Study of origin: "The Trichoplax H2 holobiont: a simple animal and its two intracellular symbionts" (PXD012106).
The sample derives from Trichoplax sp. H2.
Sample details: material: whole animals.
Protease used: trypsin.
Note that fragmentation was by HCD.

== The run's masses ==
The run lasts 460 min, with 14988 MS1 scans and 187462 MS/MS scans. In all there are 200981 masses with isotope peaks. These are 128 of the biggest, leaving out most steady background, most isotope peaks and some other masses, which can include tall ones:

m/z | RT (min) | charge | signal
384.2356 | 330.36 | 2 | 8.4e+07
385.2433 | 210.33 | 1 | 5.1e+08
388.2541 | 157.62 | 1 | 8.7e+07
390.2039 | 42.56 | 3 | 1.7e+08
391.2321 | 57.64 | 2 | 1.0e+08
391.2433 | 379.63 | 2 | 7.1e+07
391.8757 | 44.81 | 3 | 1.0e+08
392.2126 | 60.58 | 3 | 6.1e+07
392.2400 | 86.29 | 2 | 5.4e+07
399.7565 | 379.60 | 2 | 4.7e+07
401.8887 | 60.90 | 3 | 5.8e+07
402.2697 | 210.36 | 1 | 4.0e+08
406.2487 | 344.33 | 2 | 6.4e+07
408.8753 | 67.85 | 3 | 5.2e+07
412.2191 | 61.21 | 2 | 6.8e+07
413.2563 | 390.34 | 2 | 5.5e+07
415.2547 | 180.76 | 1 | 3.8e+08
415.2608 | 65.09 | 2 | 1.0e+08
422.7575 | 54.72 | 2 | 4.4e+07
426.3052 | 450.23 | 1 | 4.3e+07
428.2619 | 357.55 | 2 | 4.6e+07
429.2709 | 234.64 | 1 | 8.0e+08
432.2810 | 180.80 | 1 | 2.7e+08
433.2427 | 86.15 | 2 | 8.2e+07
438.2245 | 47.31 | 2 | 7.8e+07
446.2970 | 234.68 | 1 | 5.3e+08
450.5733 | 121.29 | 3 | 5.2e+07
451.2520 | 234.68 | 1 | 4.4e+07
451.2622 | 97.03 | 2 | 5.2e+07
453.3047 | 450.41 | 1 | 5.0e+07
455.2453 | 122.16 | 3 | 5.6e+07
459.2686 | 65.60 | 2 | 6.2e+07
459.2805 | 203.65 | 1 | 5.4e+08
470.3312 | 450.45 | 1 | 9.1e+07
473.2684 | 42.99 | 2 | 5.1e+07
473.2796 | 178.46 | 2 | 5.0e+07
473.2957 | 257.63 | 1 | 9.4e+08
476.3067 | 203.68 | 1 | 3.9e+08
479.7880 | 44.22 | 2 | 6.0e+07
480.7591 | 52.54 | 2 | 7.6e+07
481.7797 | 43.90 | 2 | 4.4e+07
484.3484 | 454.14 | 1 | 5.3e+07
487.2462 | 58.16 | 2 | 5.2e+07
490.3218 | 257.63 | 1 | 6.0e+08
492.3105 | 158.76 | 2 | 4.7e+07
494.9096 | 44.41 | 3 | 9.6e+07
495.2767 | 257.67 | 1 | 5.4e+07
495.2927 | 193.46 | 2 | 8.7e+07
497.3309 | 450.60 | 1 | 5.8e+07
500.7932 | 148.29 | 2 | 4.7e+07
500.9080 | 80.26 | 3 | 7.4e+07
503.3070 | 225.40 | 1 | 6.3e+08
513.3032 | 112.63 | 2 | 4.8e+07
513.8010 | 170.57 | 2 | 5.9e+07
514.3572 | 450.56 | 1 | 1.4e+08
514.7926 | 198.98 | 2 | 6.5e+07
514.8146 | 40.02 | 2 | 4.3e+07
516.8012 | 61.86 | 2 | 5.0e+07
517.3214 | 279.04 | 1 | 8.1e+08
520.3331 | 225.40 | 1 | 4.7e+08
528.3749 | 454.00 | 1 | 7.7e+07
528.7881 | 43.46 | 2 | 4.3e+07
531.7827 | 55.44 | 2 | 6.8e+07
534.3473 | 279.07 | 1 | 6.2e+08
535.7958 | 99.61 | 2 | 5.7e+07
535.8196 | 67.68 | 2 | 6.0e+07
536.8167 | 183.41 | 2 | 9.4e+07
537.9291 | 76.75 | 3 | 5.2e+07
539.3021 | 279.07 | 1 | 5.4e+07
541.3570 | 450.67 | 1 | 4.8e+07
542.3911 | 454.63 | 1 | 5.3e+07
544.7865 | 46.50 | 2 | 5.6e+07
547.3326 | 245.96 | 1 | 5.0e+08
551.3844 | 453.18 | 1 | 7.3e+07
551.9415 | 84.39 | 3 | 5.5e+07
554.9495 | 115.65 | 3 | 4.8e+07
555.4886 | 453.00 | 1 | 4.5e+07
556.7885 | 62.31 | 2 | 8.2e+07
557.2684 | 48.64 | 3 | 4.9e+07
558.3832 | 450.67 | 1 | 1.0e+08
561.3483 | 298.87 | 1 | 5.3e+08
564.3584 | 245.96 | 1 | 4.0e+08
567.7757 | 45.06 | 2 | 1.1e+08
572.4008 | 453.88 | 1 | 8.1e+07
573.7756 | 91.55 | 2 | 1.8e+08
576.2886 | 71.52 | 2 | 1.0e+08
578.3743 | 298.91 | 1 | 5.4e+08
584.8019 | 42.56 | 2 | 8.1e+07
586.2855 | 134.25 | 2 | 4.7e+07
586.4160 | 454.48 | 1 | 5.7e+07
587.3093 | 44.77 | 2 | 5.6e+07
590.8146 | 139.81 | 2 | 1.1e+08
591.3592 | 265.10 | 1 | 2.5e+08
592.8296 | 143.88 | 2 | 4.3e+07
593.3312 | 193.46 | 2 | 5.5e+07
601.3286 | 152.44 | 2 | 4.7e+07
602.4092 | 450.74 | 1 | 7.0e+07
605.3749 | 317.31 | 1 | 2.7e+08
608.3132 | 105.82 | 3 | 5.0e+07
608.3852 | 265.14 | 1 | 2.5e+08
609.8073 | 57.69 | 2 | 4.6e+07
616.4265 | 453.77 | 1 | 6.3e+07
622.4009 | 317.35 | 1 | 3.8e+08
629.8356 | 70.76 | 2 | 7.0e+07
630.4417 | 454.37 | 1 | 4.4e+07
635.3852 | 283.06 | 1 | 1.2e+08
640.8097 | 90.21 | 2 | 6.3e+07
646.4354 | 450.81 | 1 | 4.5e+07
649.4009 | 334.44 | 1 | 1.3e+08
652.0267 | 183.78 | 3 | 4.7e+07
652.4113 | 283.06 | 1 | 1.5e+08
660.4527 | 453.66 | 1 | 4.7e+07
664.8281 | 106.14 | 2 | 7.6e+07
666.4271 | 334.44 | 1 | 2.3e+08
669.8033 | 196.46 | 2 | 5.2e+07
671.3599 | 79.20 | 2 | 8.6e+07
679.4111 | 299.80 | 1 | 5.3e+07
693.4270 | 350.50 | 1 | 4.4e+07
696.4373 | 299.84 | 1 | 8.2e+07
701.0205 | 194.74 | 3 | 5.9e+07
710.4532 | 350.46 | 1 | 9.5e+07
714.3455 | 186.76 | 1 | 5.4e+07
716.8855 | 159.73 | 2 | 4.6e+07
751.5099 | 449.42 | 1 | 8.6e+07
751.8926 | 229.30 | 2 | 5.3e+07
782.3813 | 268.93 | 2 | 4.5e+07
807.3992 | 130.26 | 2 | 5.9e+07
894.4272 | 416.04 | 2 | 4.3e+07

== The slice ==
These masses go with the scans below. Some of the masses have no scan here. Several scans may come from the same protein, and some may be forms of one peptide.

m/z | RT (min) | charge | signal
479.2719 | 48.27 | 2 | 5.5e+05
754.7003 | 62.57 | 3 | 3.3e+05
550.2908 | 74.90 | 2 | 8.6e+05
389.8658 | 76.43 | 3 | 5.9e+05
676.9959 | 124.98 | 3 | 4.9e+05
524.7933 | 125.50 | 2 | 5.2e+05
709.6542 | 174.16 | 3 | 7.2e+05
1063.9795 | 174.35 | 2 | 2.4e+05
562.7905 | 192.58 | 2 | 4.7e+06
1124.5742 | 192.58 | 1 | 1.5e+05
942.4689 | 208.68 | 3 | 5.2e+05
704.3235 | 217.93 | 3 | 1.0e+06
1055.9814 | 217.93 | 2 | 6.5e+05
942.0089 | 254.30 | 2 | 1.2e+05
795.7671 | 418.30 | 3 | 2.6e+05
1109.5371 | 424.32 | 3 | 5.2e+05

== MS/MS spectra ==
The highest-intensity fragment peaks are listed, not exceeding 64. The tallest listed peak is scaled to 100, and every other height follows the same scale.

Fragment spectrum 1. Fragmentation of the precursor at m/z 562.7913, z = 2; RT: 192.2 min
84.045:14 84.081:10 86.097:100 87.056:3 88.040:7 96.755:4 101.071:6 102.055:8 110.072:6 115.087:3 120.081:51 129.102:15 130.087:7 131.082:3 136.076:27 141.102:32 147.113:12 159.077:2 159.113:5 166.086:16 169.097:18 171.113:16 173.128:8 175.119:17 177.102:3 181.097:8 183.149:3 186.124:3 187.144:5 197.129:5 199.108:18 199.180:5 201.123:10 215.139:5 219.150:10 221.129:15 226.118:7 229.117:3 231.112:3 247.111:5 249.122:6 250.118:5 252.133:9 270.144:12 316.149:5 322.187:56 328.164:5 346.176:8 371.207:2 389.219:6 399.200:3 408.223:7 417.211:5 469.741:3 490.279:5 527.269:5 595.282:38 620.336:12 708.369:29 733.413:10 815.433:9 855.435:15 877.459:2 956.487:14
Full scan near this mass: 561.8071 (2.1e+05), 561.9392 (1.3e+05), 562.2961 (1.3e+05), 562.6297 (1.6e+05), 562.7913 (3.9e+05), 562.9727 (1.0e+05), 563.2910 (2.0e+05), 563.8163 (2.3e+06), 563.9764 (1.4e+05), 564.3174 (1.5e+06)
Possible identities: {"APTFLGTDFR": "99%"}
Ion assignments:
- imm. L/I, 86.097
- imm. D, 88.040
- imm. F, 120.081
- internal GT-CO, 131.082
- a2+, 141.102
- internal GT, 159.077
- b2+, 169.097
- internal LG, 171.113
- y1+, 175.119
- internal PT-H2O, 181.097
- internal PT, 199.108
- internal TF-CO, 221.129
- internal TF-H2O, 231.112
- internal TF, 249.122
- b3-H2O+, 252.133
- b3+, 270.144
- y2+, 322.187
- y6-NH3++, 346.176
- a4+, 389.219
- b4-H2O+, 399.200
- b4+, 417.211
- y8-H2O++, 469.741
- y9++, 527.269
- y5+, 595.282
- y6+, 708.369
- y7+, 855.435
- y8+, 956.487

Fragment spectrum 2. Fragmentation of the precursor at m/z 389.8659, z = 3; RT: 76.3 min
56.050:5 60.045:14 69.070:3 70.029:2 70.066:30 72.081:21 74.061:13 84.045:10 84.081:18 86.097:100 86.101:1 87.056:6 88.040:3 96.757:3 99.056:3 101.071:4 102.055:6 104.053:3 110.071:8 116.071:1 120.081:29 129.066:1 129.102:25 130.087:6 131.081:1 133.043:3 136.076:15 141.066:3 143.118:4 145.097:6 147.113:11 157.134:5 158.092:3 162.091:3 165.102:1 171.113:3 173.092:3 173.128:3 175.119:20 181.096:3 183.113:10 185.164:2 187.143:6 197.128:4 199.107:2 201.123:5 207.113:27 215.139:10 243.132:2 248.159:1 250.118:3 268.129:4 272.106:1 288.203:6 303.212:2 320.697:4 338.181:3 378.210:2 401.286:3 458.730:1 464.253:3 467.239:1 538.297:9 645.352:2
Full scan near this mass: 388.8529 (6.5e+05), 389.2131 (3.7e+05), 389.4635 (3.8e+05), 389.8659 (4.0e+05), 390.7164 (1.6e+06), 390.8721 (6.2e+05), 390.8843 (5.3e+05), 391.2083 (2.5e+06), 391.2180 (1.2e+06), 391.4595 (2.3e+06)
Possible identities: {"SFC(cam)KDEIIR": "98%"}
Ion assignments:
- a1+, 60.045
- imm. E-H2O, 84.045
- imm. K-NH3, 84.081
- imm. L/I, 86.097
- imm. D, 88.040
- imm. E, 102.055
- imm. F, 120.081
- imm. C(cam), 133.043
- y1-NH3+, 158.092
- y1+, 175.119
- a2+, 207.113
- y2+, 288.203
- y3+, 401.286
- y7-NH3++, 458.730
- y7++, 467.239
- y5+, 645.352

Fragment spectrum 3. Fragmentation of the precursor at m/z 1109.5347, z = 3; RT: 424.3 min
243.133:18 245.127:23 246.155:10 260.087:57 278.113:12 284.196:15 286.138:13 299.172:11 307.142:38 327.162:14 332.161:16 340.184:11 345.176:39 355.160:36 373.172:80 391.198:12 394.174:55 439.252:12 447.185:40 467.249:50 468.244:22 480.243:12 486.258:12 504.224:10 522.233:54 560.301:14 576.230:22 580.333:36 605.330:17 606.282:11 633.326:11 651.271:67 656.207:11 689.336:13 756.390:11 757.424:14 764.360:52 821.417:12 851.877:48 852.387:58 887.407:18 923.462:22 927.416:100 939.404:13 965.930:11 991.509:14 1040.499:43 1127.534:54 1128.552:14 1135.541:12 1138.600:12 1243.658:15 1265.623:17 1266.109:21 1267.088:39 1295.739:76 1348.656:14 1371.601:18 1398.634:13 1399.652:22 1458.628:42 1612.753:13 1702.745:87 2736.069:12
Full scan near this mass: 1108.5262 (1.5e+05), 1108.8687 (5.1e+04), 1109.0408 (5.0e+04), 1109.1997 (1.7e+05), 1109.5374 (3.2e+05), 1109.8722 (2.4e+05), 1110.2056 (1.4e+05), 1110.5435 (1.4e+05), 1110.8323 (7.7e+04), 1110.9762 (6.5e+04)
Possible identities: {"SDGLIFPTIAN(deam)LYFAPFSDESLYIEQSC(cam)K": "75%", "SDGLIFPTIANLYFAPFSDESLYIEQSC(cam)K via the M+1 peak": "15%"}
Ion assignments (top candidate):
- internal IE, 243.133
- internal FP, 245.127
- b3+, 260.087
- internal GLI, 284.196
- internal DGL, 286.138
- y2+, 307.142
- internal PFS, 332.161
- a4+, 345.176
- b4-H2O+, 355.160
- b4+, 373.172
- y3+, 394.174
- internal PFSD, 447.185
- b5-H2O+, 468.244
- b5+, 486.258
- y4-H2O+, 504.224
- y4+, 522.233
- internal PFSDE, 576.230
- a6+, 605.330
- b6+, 633.326
- y5+, 651.271
- y6+, 764.360
- y14++, 851.877
- y15++, 887.407
- y7+, 927.416
- y8+, 1040.499
- y9+, 1127.534
- b12+, 1243.658
- y11+, 1371.601
- y12+, 1458.628
- y14+, 1702.745

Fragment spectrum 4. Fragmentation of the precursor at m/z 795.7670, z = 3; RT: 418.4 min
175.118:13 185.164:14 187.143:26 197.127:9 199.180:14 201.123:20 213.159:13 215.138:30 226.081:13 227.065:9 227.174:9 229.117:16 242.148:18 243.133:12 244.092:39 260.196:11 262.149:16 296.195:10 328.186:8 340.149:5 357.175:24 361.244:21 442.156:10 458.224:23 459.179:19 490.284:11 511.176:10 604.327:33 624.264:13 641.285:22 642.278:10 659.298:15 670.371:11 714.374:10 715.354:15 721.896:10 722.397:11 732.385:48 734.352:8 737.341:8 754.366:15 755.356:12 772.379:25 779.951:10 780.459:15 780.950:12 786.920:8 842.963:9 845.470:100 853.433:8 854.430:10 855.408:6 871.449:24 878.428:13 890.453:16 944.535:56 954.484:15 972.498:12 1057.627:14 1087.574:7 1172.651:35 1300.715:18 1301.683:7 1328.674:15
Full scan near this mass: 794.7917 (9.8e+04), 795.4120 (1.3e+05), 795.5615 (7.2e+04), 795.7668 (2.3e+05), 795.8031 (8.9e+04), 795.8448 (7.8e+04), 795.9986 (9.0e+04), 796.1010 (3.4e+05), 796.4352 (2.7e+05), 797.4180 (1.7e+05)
Possible identities: {"SGENASLLVTLQDLVLQNETLK": "99%"}
Ion assignments:
- internal LV-CO, 185.164
- internal TL-CO, 187.143
- internal TL-H2O, 197.127
- internal LL-CO, 199.180
- internal SL, 201.123
- internal LV, 213.159
- internal TL, 215.138
- internal EN-H2O, 226.081
- internal LL, 227.174
- internal DL, 229.117
- internal LQ, 242.148
- internal EN, 244.092
- y2+, 260.196
- internal DLV, 328.186
- internal LQD, 357.175
- y3+, 361.244
- b5-NH3+, 442.156
- internal TLQD, 458.224
- b5+, 459.179
- y4+, 490.284
- y5+, 604.327
- b7-H2O+, 641.285
- b7-NH3+, 642.278
- b7+, 659.298
- y6-H2O+, 714.374
- y6-NH3+, 715.354
- y6+, 732.385
- b8-H2O+, 754.366
- b8-NH3+, 755.356
- b8+, 772.379
- y7+, 845.470
- b9-H2O+, 853.433
- b9-NH3+, 854.430
- b9+, 871.449
- y8+, 944.535
- b10-H2O+, 954.484
- b10+, 972.498
- y9+, 1057.627
- y10+, 1172.651
- y11+, 1300.715
- b13+, 1328.674

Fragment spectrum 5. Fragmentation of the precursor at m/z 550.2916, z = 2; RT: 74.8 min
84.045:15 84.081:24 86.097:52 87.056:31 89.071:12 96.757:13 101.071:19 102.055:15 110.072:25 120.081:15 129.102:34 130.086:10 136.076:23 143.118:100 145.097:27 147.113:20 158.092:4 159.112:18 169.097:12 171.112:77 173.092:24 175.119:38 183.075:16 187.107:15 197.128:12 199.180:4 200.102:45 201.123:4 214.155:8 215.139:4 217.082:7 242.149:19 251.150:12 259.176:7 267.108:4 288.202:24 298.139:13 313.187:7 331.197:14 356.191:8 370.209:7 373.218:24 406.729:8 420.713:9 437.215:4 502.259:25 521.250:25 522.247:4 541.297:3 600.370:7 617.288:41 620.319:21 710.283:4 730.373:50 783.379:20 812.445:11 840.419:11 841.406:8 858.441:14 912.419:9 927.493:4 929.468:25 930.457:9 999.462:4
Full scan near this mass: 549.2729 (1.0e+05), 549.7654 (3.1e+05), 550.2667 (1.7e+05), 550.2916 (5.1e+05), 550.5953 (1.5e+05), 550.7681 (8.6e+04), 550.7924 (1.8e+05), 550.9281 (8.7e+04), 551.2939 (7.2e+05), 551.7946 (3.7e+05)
Possible identities: {"AVAQLDEPTR": "99%"}
Ion assignments:
- imm. E-H2O, 84.045
- imm. L/I, 86.097
- imm. Q, 101.071
- imm. E, 102.055
- a2+, 143.118
- y1-NH3+, 158.092
- b2+, 171.112
- y1+, 175.119
- internal AQ, 200.102
- a3+, 214.155
- b3+, 242.149
- internal AQL, 313.187
- y3-NH3+, 356.191
- b4+, 370.209
- y3+, 373.218
- y7-H2O++, 420.713
- y4+, 502.259
- y5+, 617.288
- y6+, 730.373
- y7-H2O+, 840.419
- y7-NH3+, 841.406
- y8+, 929.468
Likely interfering peptide: VSEYVSC(cam)VR (2+, m/z 549.77): b2+ 187.107, y4+ 521.250, y5+ 620.319, y6+ 783.379, y7+ 912.419

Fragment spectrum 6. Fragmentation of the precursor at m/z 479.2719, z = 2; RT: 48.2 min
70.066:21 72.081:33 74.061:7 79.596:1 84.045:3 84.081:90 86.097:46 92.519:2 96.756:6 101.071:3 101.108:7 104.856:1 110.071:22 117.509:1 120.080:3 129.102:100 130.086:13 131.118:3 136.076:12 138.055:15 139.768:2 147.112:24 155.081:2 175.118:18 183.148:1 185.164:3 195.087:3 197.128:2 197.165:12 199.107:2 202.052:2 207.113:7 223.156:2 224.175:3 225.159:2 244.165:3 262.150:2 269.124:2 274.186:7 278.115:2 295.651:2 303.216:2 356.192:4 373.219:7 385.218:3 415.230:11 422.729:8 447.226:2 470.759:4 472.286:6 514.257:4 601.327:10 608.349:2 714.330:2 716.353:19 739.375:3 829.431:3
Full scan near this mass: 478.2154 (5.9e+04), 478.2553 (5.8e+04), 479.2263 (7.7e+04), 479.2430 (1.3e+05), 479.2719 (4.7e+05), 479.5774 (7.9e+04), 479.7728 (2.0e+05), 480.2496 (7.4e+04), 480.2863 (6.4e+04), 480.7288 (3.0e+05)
Possible identities: {"KIDEVPTR": "99%"}
Ion assignments:
- imm. P, 70.066
- imm. V, 72.081
- imm. T, 74.061
- imm. E-H2O, 84.045
- imm. K-NH3, 84.081
- imm. L/I, 86.097
- a1+, 101.108
- y1+, 175.118
- b2-H2O+, 224.175
- b2-NH3+, 225.159
- y3-NH3+, 356.192
- y3+, 373.219
- parent-NH3++, 470.759
- y4+, 472.286
- y5+, 601.327
- y6+, 716.353
- y7+, 829.431

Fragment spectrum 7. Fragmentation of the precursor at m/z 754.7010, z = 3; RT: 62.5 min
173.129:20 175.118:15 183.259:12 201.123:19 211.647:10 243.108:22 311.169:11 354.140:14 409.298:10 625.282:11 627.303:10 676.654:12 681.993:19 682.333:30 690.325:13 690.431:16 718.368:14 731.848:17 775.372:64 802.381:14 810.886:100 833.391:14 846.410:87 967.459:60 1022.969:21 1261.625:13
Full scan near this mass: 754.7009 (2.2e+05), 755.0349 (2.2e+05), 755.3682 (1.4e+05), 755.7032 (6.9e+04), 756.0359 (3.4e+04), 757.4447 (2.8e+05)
Possible identities: {"VTQNQAASNSSVNKDNNLAMR": "99%"}
Ion assignments:
- a2+, 173.129
- y1+, 175.118
- b2+, 201.123
- internal QN, 243.108
- b3-H2O+, 311.169
- b6-NH3+, 625.282
- y6+, 718.368
- y13++, 731.848
- y14++, 775.372
- y15-NH3++, 802.381
- y15++, 810.886
- y7+, 833.391
- y16++, 846.410
- y18++, 967.459
- y19-NH3++, 1022.969
- y11+, 1261.625

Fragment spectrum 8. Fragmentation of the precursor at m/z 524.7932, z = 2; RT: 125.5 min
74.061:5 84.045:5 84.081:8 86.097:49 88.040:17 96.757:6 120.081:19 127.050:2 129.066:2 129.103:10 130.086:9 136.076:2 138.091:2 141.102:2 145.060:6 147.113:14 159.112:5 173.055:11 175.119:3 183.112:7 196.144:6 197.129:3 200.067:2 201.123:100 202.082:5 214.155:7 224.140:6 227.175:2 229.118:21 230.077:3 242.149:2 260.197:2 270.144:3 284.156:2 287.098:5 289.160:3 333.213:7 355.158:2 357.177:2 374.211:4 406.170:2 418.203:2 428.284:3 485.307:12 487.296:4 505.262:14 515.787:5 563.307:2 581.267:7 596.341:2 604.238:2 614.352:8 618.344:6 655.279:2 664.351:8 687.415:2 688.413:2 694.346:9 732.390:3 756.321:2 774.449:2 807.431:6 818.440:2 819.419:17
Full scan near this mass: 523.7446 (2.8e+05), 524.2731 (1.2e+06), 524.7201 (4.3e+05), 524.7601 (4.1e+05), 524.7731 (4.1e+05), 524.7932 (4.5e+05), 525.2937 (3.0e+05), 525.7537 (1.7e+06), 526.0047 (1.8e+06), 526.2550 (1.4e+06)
Possible identities: {"QLILYENR": "99%"}
Ion assignments:
- imm. E-H2O, 84.045
- imm. L/I, 86.097
- imm. Y, 136.076
- y1+, 175.119
- a2+, 214.155
- b2-H2O+, 224.140
- b2+, 242.149
- y2+, 289.160
- y3+, 418.203
- parent-H2O++, 515.787
- y4+, 581.267
- b5-NH3+, 614.352
- y5+, 694.346
- y6+, 807.431
Likely interfering peptide: DGGGFEGPALK (2+, m/z 524.26): y1+ 147.113, b2+ 173.055, b3+ 230.077, y2+ 260.197, b4+ 287.098, y4+ 428.284, y5+ 485.307, y8+ 818.440

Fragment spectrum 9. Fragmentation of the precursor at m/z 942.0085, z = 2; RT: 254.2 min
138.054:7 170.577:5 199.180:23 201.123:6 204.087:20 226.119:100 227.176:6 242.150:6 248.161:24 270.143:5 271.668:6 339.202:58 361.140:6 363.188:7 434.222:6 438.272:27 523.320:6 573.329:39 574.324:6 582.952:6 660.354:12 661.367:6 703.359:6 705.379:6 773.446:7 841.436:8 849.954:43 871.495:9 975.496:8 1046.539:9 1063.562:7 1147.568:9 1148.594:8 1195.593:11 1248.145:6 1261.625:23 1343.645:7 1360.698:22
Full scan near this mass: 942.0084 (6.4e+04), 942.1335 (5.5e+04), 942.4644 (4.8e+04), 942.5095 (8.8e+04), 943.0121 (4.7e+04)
Possible identities: {"AIPQIVNTASDLSPIDTK": "99%"}
Ion assignments:
- y2+, 248.161
- internal IPQ, 339.202
- y3+, 363.188
- internal PQIV, 438.272
- b5+, 523.320
- y5+, 573.329
- y6+, 660.354
- y7+, 773.446
- y16-NH3++, 841.436
- y16++, 849.954
- y9+, 975.496
- y10+, 1046.539
- y11+, 1147.568
- y12+, 1261.625
- y13-NH3+, 1343.645
- y13+, 1360.698

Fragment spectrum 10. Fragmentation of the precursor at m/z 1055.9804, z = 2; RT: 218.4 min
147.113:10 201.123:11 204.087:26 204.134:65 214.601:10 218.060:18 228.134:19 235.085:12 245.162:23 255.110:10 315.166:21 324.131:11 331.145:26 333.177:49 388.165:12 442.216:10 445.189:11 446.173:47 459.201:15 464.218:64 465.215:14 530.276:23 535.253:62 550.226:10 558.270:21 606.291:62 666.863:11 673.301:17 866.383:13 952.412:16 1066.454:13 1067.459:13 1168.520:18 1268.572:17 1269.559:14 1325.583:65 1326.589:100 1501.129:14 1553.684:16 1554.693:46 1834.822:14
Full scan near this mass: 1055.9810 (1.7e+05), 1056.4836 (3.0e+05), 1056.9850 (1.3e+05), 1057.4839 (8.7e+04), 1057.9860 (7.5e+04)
Possible identities: {"GAVC(cam)GIDLGTTNSC(cam)VAAMEGK": "99%"}
Ion assignments:
- y1+, 147.113
- y2+, 204.134
- internal C(cam)G, 218.060
- b3+, 228.134
- y3-H2O+, 315.166
- internal AVC(cam), 331.145
- y3+, 333.177
- b4+, 388.165
- b5+, 445.189
- internal C(cam)GID, 446.173
- y4+, 464.218
- a6+, 530.276
- y5+, 535.253
- b6+, 558.270
- y6+, 606.291
- b7+, 673.301
- y9+, 952.412
- y10+, 1066.454
- y10+ isotope, 1067.459
- y12+, 1268.572
- y13+, 1325.583
- y13+ isotope, 1326.589
- y15+, 1553.684

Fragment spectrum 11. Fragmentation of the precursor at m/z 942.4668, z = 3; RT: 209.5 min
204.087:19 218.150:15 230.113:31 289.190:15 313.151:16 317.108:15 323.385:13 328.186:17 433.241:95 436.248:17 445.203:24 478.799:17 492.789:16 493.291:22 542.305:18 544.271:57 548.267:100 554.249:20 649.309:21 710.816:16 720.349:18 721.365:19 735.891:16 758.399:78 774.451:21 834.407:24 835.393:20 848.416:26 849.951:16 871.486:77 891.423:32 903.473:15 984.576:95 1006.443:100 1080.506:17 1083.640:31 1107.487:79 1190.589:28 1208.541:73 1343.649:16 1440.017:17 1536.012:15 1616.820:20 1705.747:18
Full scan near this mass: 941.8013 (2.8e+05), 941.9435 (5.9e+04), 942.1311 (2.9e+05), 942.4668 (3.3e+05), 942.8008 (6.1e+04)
Possible identities: none found

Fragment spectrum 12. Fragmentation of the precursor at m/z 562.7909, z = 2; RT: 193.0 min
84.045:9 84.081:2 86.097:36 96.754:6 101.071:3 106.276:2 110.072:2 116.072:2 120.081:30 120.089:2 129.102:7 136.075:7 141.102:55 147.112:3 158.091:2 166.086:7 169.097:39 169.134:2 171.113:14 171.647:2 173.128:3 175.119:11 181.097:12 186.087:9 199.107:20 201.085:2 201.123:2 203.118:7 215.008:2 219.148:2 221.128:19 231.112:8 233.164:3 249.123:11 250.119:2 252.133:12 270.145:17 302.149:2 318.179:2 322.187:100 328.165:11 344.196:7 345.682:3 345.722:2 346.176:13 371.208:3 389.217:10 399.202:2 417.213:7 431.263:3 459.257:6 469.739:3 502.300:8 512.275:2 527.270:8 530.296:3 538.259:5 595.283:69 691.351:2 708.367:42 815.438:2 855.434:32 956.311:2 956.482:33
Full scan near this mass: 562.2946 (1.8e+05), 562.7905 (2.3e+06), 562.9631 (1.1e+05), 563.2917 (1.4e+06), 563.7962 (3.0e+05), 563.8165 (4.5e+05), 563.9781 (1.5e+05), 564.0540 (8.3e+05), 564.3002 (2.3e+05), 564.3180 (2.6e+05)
The same precursor as scan 1. Recurring here: scan 1's b4+, y1+, y2+, y5+, y6+, y7+, y8+ and y9++.
Possible identities: {"APTFLGTDFR": "99%"}
Ion assignments:
- imm. L/I, 86.097
- imm. F, 120.081
- a2+, 141.102
- y1-NH3+, 158.091
- b2+, 169.097
- internal LG, 171.113
- y1+, 175.119
- internal PT-H2O, 181.097
- internal PT, 199.107
- internal TF-CO, 221.128
- internal TF-H2O, 231.112
- internal TF, 249.123
- b3-H2O+, 252.133
- b3+, 270.145
- internal FLG, 318.179
- y2+, 322.187
- y6-H2O++, 345.682
- y6-NH3++, 346.176
- a4+, 389.217
- b4-H2O+, 399.202
- b4+, 417.213
- internal PTFL, 459.257
- y8-H2O++, 469.739
- a5+, 502.300
- y9++, 527.270
- b5+, 530.296
- y4+, 538.259
- y5+, 595.283
- y6+, 708.367
- y7+, 855.434
- y8+, 956.482

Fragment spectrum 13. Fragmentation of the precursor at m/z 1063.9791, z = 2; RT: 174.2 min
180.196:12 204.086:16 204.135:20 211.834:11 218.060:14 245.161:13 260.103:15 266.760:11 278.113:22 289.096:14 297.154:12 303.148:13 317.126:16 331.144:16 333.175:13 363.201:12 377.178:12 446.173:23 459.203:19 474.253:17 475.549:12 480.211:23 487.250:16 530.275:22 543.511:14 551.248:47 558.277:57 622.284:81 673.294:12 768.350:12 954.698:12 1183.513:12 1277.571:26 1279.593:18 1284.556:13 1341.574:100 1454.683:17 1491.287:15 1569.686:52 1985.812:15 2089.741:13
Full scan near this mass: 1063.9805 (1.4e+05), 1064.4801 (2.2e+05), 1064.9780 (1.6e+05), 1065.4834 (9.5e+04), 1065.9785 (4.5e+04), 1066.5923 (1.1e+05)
Against scan 10, this peptide measures about 16.00 Da heavier. Shared peaks include that scan's b6+, b7+, y2+ and y3+. Shifted by that mass: that scan's y4+ to 480.211, y5+ to 551.248, y6+ to 622.284, y12+ to 1284.556, y13+ to 1341.574.
Possible identities: {"GAVC(cam)GIDLGTTNSC(cam)VAAM(ox)EGK": "98%"}
Ion assignments:
- y2+, 204.135
- internal C(cam)G, 218.060
- internal VC(cam)G, 317.126
- internal AVC(cam), 331.144
- y3+, 333.175
- internal C(cam)GID, 446.173
- y4+, 480.211
- y5-CH4SO+, 487.250
- a6+, 530.275
- y5+, 551.248
- b6+, 558.277
- y6+, 622.284
- b7+, 673.294
- y11+, 1183.513
- y13-CH4SO+, 1277.571
- y12+, 1284.556
- y13+, 1341.574
- y15+, 1569.686

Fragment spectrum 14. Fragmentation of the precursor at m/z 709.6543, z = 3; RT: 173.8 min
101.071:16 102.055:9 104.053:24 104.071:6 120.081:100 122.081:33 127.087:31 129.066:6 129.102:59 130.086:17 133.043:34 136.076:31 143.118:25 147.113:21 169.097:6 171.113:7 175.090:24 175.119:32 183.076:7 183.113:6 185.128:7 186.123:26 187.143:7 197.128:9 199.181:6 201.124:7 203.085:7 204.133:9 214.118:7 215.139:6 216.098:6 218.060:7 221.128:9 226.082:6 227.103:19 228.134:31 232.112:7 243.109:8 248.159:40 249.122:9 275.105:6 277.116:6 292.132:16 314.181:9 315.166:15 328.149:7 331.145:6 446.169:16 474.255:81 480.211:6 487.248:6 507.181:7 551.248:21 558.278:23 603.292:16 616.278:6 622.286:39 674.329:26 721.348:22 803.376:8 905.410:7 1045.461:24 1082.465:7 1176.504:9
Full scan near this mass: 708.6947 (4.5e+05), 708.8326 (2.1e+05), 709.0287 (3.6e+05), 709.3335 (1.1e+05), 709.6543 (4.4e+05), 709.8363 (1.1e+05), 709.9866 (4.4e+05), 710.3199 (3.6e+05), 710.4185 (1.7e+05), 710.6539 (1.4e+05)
Same neutral mass as scan 13, at another charge and at about the same time. Shared peaks include scan 13's b6+, y2+, y4+, y5+ and y6+.
Possible identities: {"GAVC(cam)GIDLGTTNSC(cam)VAAM(ox)EGK": "99%"}
Ion assignments:
- a2+, 101.071
- imm. E, 102.055
- imm. M, 104.053
- b2+, 129.066
- y1-H2O+, 129.102
- y1-NH3+, 130.086
- imm. C(cam), 133.043
- y1+, 147.113
- y2-H2O+, 186.123
- y2+, 204.133
- b3+, 228.134
- y3-H2O+, 315.166
- internal AVC(cam), 331.145
- internal C(cam)GID, 446.169
- y4+, 480.211
- y5-CH4SO+, 487.248
- y5+, 551.248
- b6+, 558.278
- y6+, 622.286
- y7+, 721.348
- y10+, 1082.465

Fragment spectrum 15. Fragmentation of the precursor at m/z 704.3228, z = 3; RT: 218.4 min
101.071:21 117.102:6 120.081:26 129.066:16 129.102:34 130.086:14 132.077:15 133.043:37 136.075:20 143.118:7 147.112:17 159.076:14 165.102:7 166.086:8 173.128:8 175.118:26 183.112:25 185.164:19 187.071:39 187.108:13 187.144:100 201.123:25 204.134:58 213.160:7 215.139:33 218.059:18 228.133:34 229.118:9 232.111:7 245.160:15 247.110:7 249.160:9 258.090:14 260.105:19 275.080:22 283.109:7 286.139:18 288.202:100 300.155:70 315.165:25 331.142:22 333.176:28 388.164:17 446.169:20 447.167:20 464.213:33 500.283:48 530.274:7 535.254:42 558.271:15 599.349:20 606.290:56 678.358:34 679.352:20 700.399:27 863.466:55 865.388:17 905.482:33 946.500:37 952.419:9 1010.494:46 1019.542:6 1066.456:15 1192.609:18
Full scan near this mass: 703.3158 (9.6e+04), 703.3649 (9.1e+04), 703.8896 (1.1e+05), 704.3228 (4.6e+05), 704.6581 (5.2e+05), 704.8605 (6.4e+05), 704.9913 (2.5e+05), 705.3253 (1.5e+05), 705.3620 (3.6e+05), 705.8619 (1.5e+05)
The same neutral mass as scan 10, at another charge and at about the same time. Recurring here: that scan's y1+, y2+, y3+, y4+, y5+, y6+, y9+ and y10+.
Possible identities: {"GAVC(cam)GIDLGTTNSC(cam)VAAMEGK": "99%"}
Ion assignments:
- a2+, 101.071
- b2+, 129.066
- y1-H2O+, 129.102
- y1-NH3+, 130.086
- imm. C(cam), 133.043
- y1+, 147.112
- y2-NH3+, 187.108
- y2+, 204.134
- b3+, 228.133
- internal GID, 286.139
- y3-H2O+, 315.165
- internal AVC(cam), 331.142
- y3+, 333.176
- b4+, 388.164
- internal C(cam)GID, 446.169
- y4+, 464.213
- a6+, 530.274
- y5+, 535.254
- b6+, 558.271
- y6+, 606.290
- y8+, 865.388
- y9+, 952.419
- y10+, 1066.456
Likely interfering peptide: GELVM(ox)YTVPDLR (2+, m/z 704.86): y1+ 175.118, b2+ 187.071, y2+ 288.202, b3+ 300.155, y4+ 500.283, y5+ 599.349, y6+ 700.399, y7+ 863.466, y8+ 1010.494

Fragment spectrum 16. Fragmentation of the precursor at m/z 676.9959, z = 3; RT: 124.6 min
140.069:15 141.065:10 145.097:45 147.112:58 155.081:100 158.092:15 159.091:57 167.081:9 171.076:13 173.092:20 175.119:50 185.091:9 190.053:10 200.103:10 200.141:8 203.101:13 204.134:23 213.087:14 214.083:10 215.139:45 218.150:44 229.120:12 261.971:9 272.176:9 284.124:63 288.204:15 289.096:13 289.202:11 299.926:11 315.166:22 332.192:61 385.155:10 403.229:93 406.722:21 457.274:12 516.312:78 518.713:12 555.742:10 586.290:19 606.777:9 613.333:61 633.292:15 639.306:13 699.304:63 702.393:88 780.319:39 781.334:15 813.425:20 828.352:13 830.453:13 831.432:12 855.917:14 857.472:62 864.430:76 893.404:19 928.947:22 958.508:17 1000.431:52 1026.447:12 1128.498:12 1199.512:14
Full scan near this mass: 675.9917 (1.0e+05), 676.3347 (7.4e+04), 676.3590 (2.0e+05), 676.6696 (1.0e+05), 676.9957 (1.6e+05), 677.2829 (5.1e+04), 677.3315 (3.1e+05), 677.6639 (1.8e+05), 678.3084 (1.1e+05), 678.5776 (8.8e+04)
Possible identities: {"ATEPDRNTDAGAQWLANAK": "99%"}
Ion assignments:
- a2+, 145.097
- y1+, 147.112
- b2-H2O+, 155.081
- imm. W, 159.091
- b2+, 173.092
- internal PD-CO, 185.091
- internal AQ, 200.103
- y2-H2O+, 200.141
- internal PD, 213.087
- y2+, 218.150
- b3-H2O+, 284.124
- y3-NH3+, 315.166
- y3+, 332.192
- y4+, 403.229
- y5+, 516.312
- b11-H2O++, 555.742
- internal PDRNTD, 699.304
- y6+, 702.393
- y7-NH3+, 813.425
- y7+, 830.453
- y16-NH3++, 855.917
- y16++, 864.430
- y17++, 928.947
- y9+, 958.508
- b9+, 1000.431
- b11+, 1128.498

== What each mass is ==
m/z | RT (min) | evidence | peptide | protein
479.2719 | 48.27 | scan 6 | KIDEVPTR | Coiled-coil domain-containing protein 93 (B3RT59)
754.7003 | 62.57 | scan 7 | VTQNQAASNSSVNKDNNLAMR | Cilia- and flagella-associated protein 36 (B3S0M0)
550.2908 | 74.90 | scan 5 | AVAQLDEPTR | Coiled-coil domain-containing protein 93 (B3RT59)
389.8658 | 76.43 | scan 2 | SFC(cam)KDEIIR | Coiled-coil domain-containing protein 93 (B3RT59)
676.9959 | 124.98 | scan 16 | ATEPDRNTDAGAQWLANAK | Cilia- and flagella-associated protein 36 (B3S0M0)
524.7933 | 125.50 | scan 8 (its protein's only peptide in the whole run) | QLILYENR | NB-ARC domain-containing protein (B3SCR8) (rests on one peptide)
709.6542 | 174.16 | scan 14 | GAVC(cam)GIDLGTTNSC(cam)VAAM(ox)EGK | Uncharacterized protein (B3SBY2)
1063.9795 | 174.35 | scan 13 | GAVC(cam)GIDLGTTNSC(cam)VAAM(ox)EGK | Uncharacterized protein (B3SBY2)
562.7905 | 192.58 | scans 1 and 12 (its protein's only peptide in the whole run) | APTFLGTDFR | cox3 (rests on one peptide)
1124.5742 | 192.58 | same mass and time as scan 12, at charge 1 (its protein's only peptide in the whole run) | APTFLGTDFR | cox3 (rests on one peptide)
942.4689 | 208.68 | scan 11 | unassigned | -
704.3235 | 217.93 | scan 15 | GAVC(cam)GIDLGTTNSC(cam)VAAMEGK | Uncharacterized protein (B3SBY2)
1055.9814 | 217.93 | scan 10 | GAVC(cam)GIDLGTTNSC(cam)VAAMEGK | Uncharacterized protein (B3SBY2)
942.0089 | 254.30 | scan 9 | AIPQIVNTASDLSPIDTK | Cilia- and flagella-associated protein 36 (B3S0M0)
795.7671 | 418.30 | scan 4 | SGENASLLVTLQDLVLQNETLK | Coiled-coil domain-containing protein 93 (B3RT59)
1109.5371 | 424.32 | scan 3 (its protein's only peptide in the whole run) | SDGLIFPTIAN(deam)LYFAPFSDESLYIEQSC(cam)K (uncertain) | type I protein arginine methyltransferase (B3S2L1) (rests on one peptide)

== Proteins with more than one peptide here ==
- Scans 2, 4, 5 and 6: 4 peptides of Coiled-coil domain-containing protein 93 (TRIADDRAFT_63788, B3RT59, Trichoplax adhaerens). These scans cover residues 199-208, 393-414, 422-430 and 487-494 of its 632 residues.
- Scans 7, 9 and 16: 3 peptides of Cilia- and flagella-associated protein 36 (TRIADDRAFT_57098, B3S0M0, Trichoplax adhaerens). These scans cover residues 228-245, 255-273 and 351-371 of its 389 residues.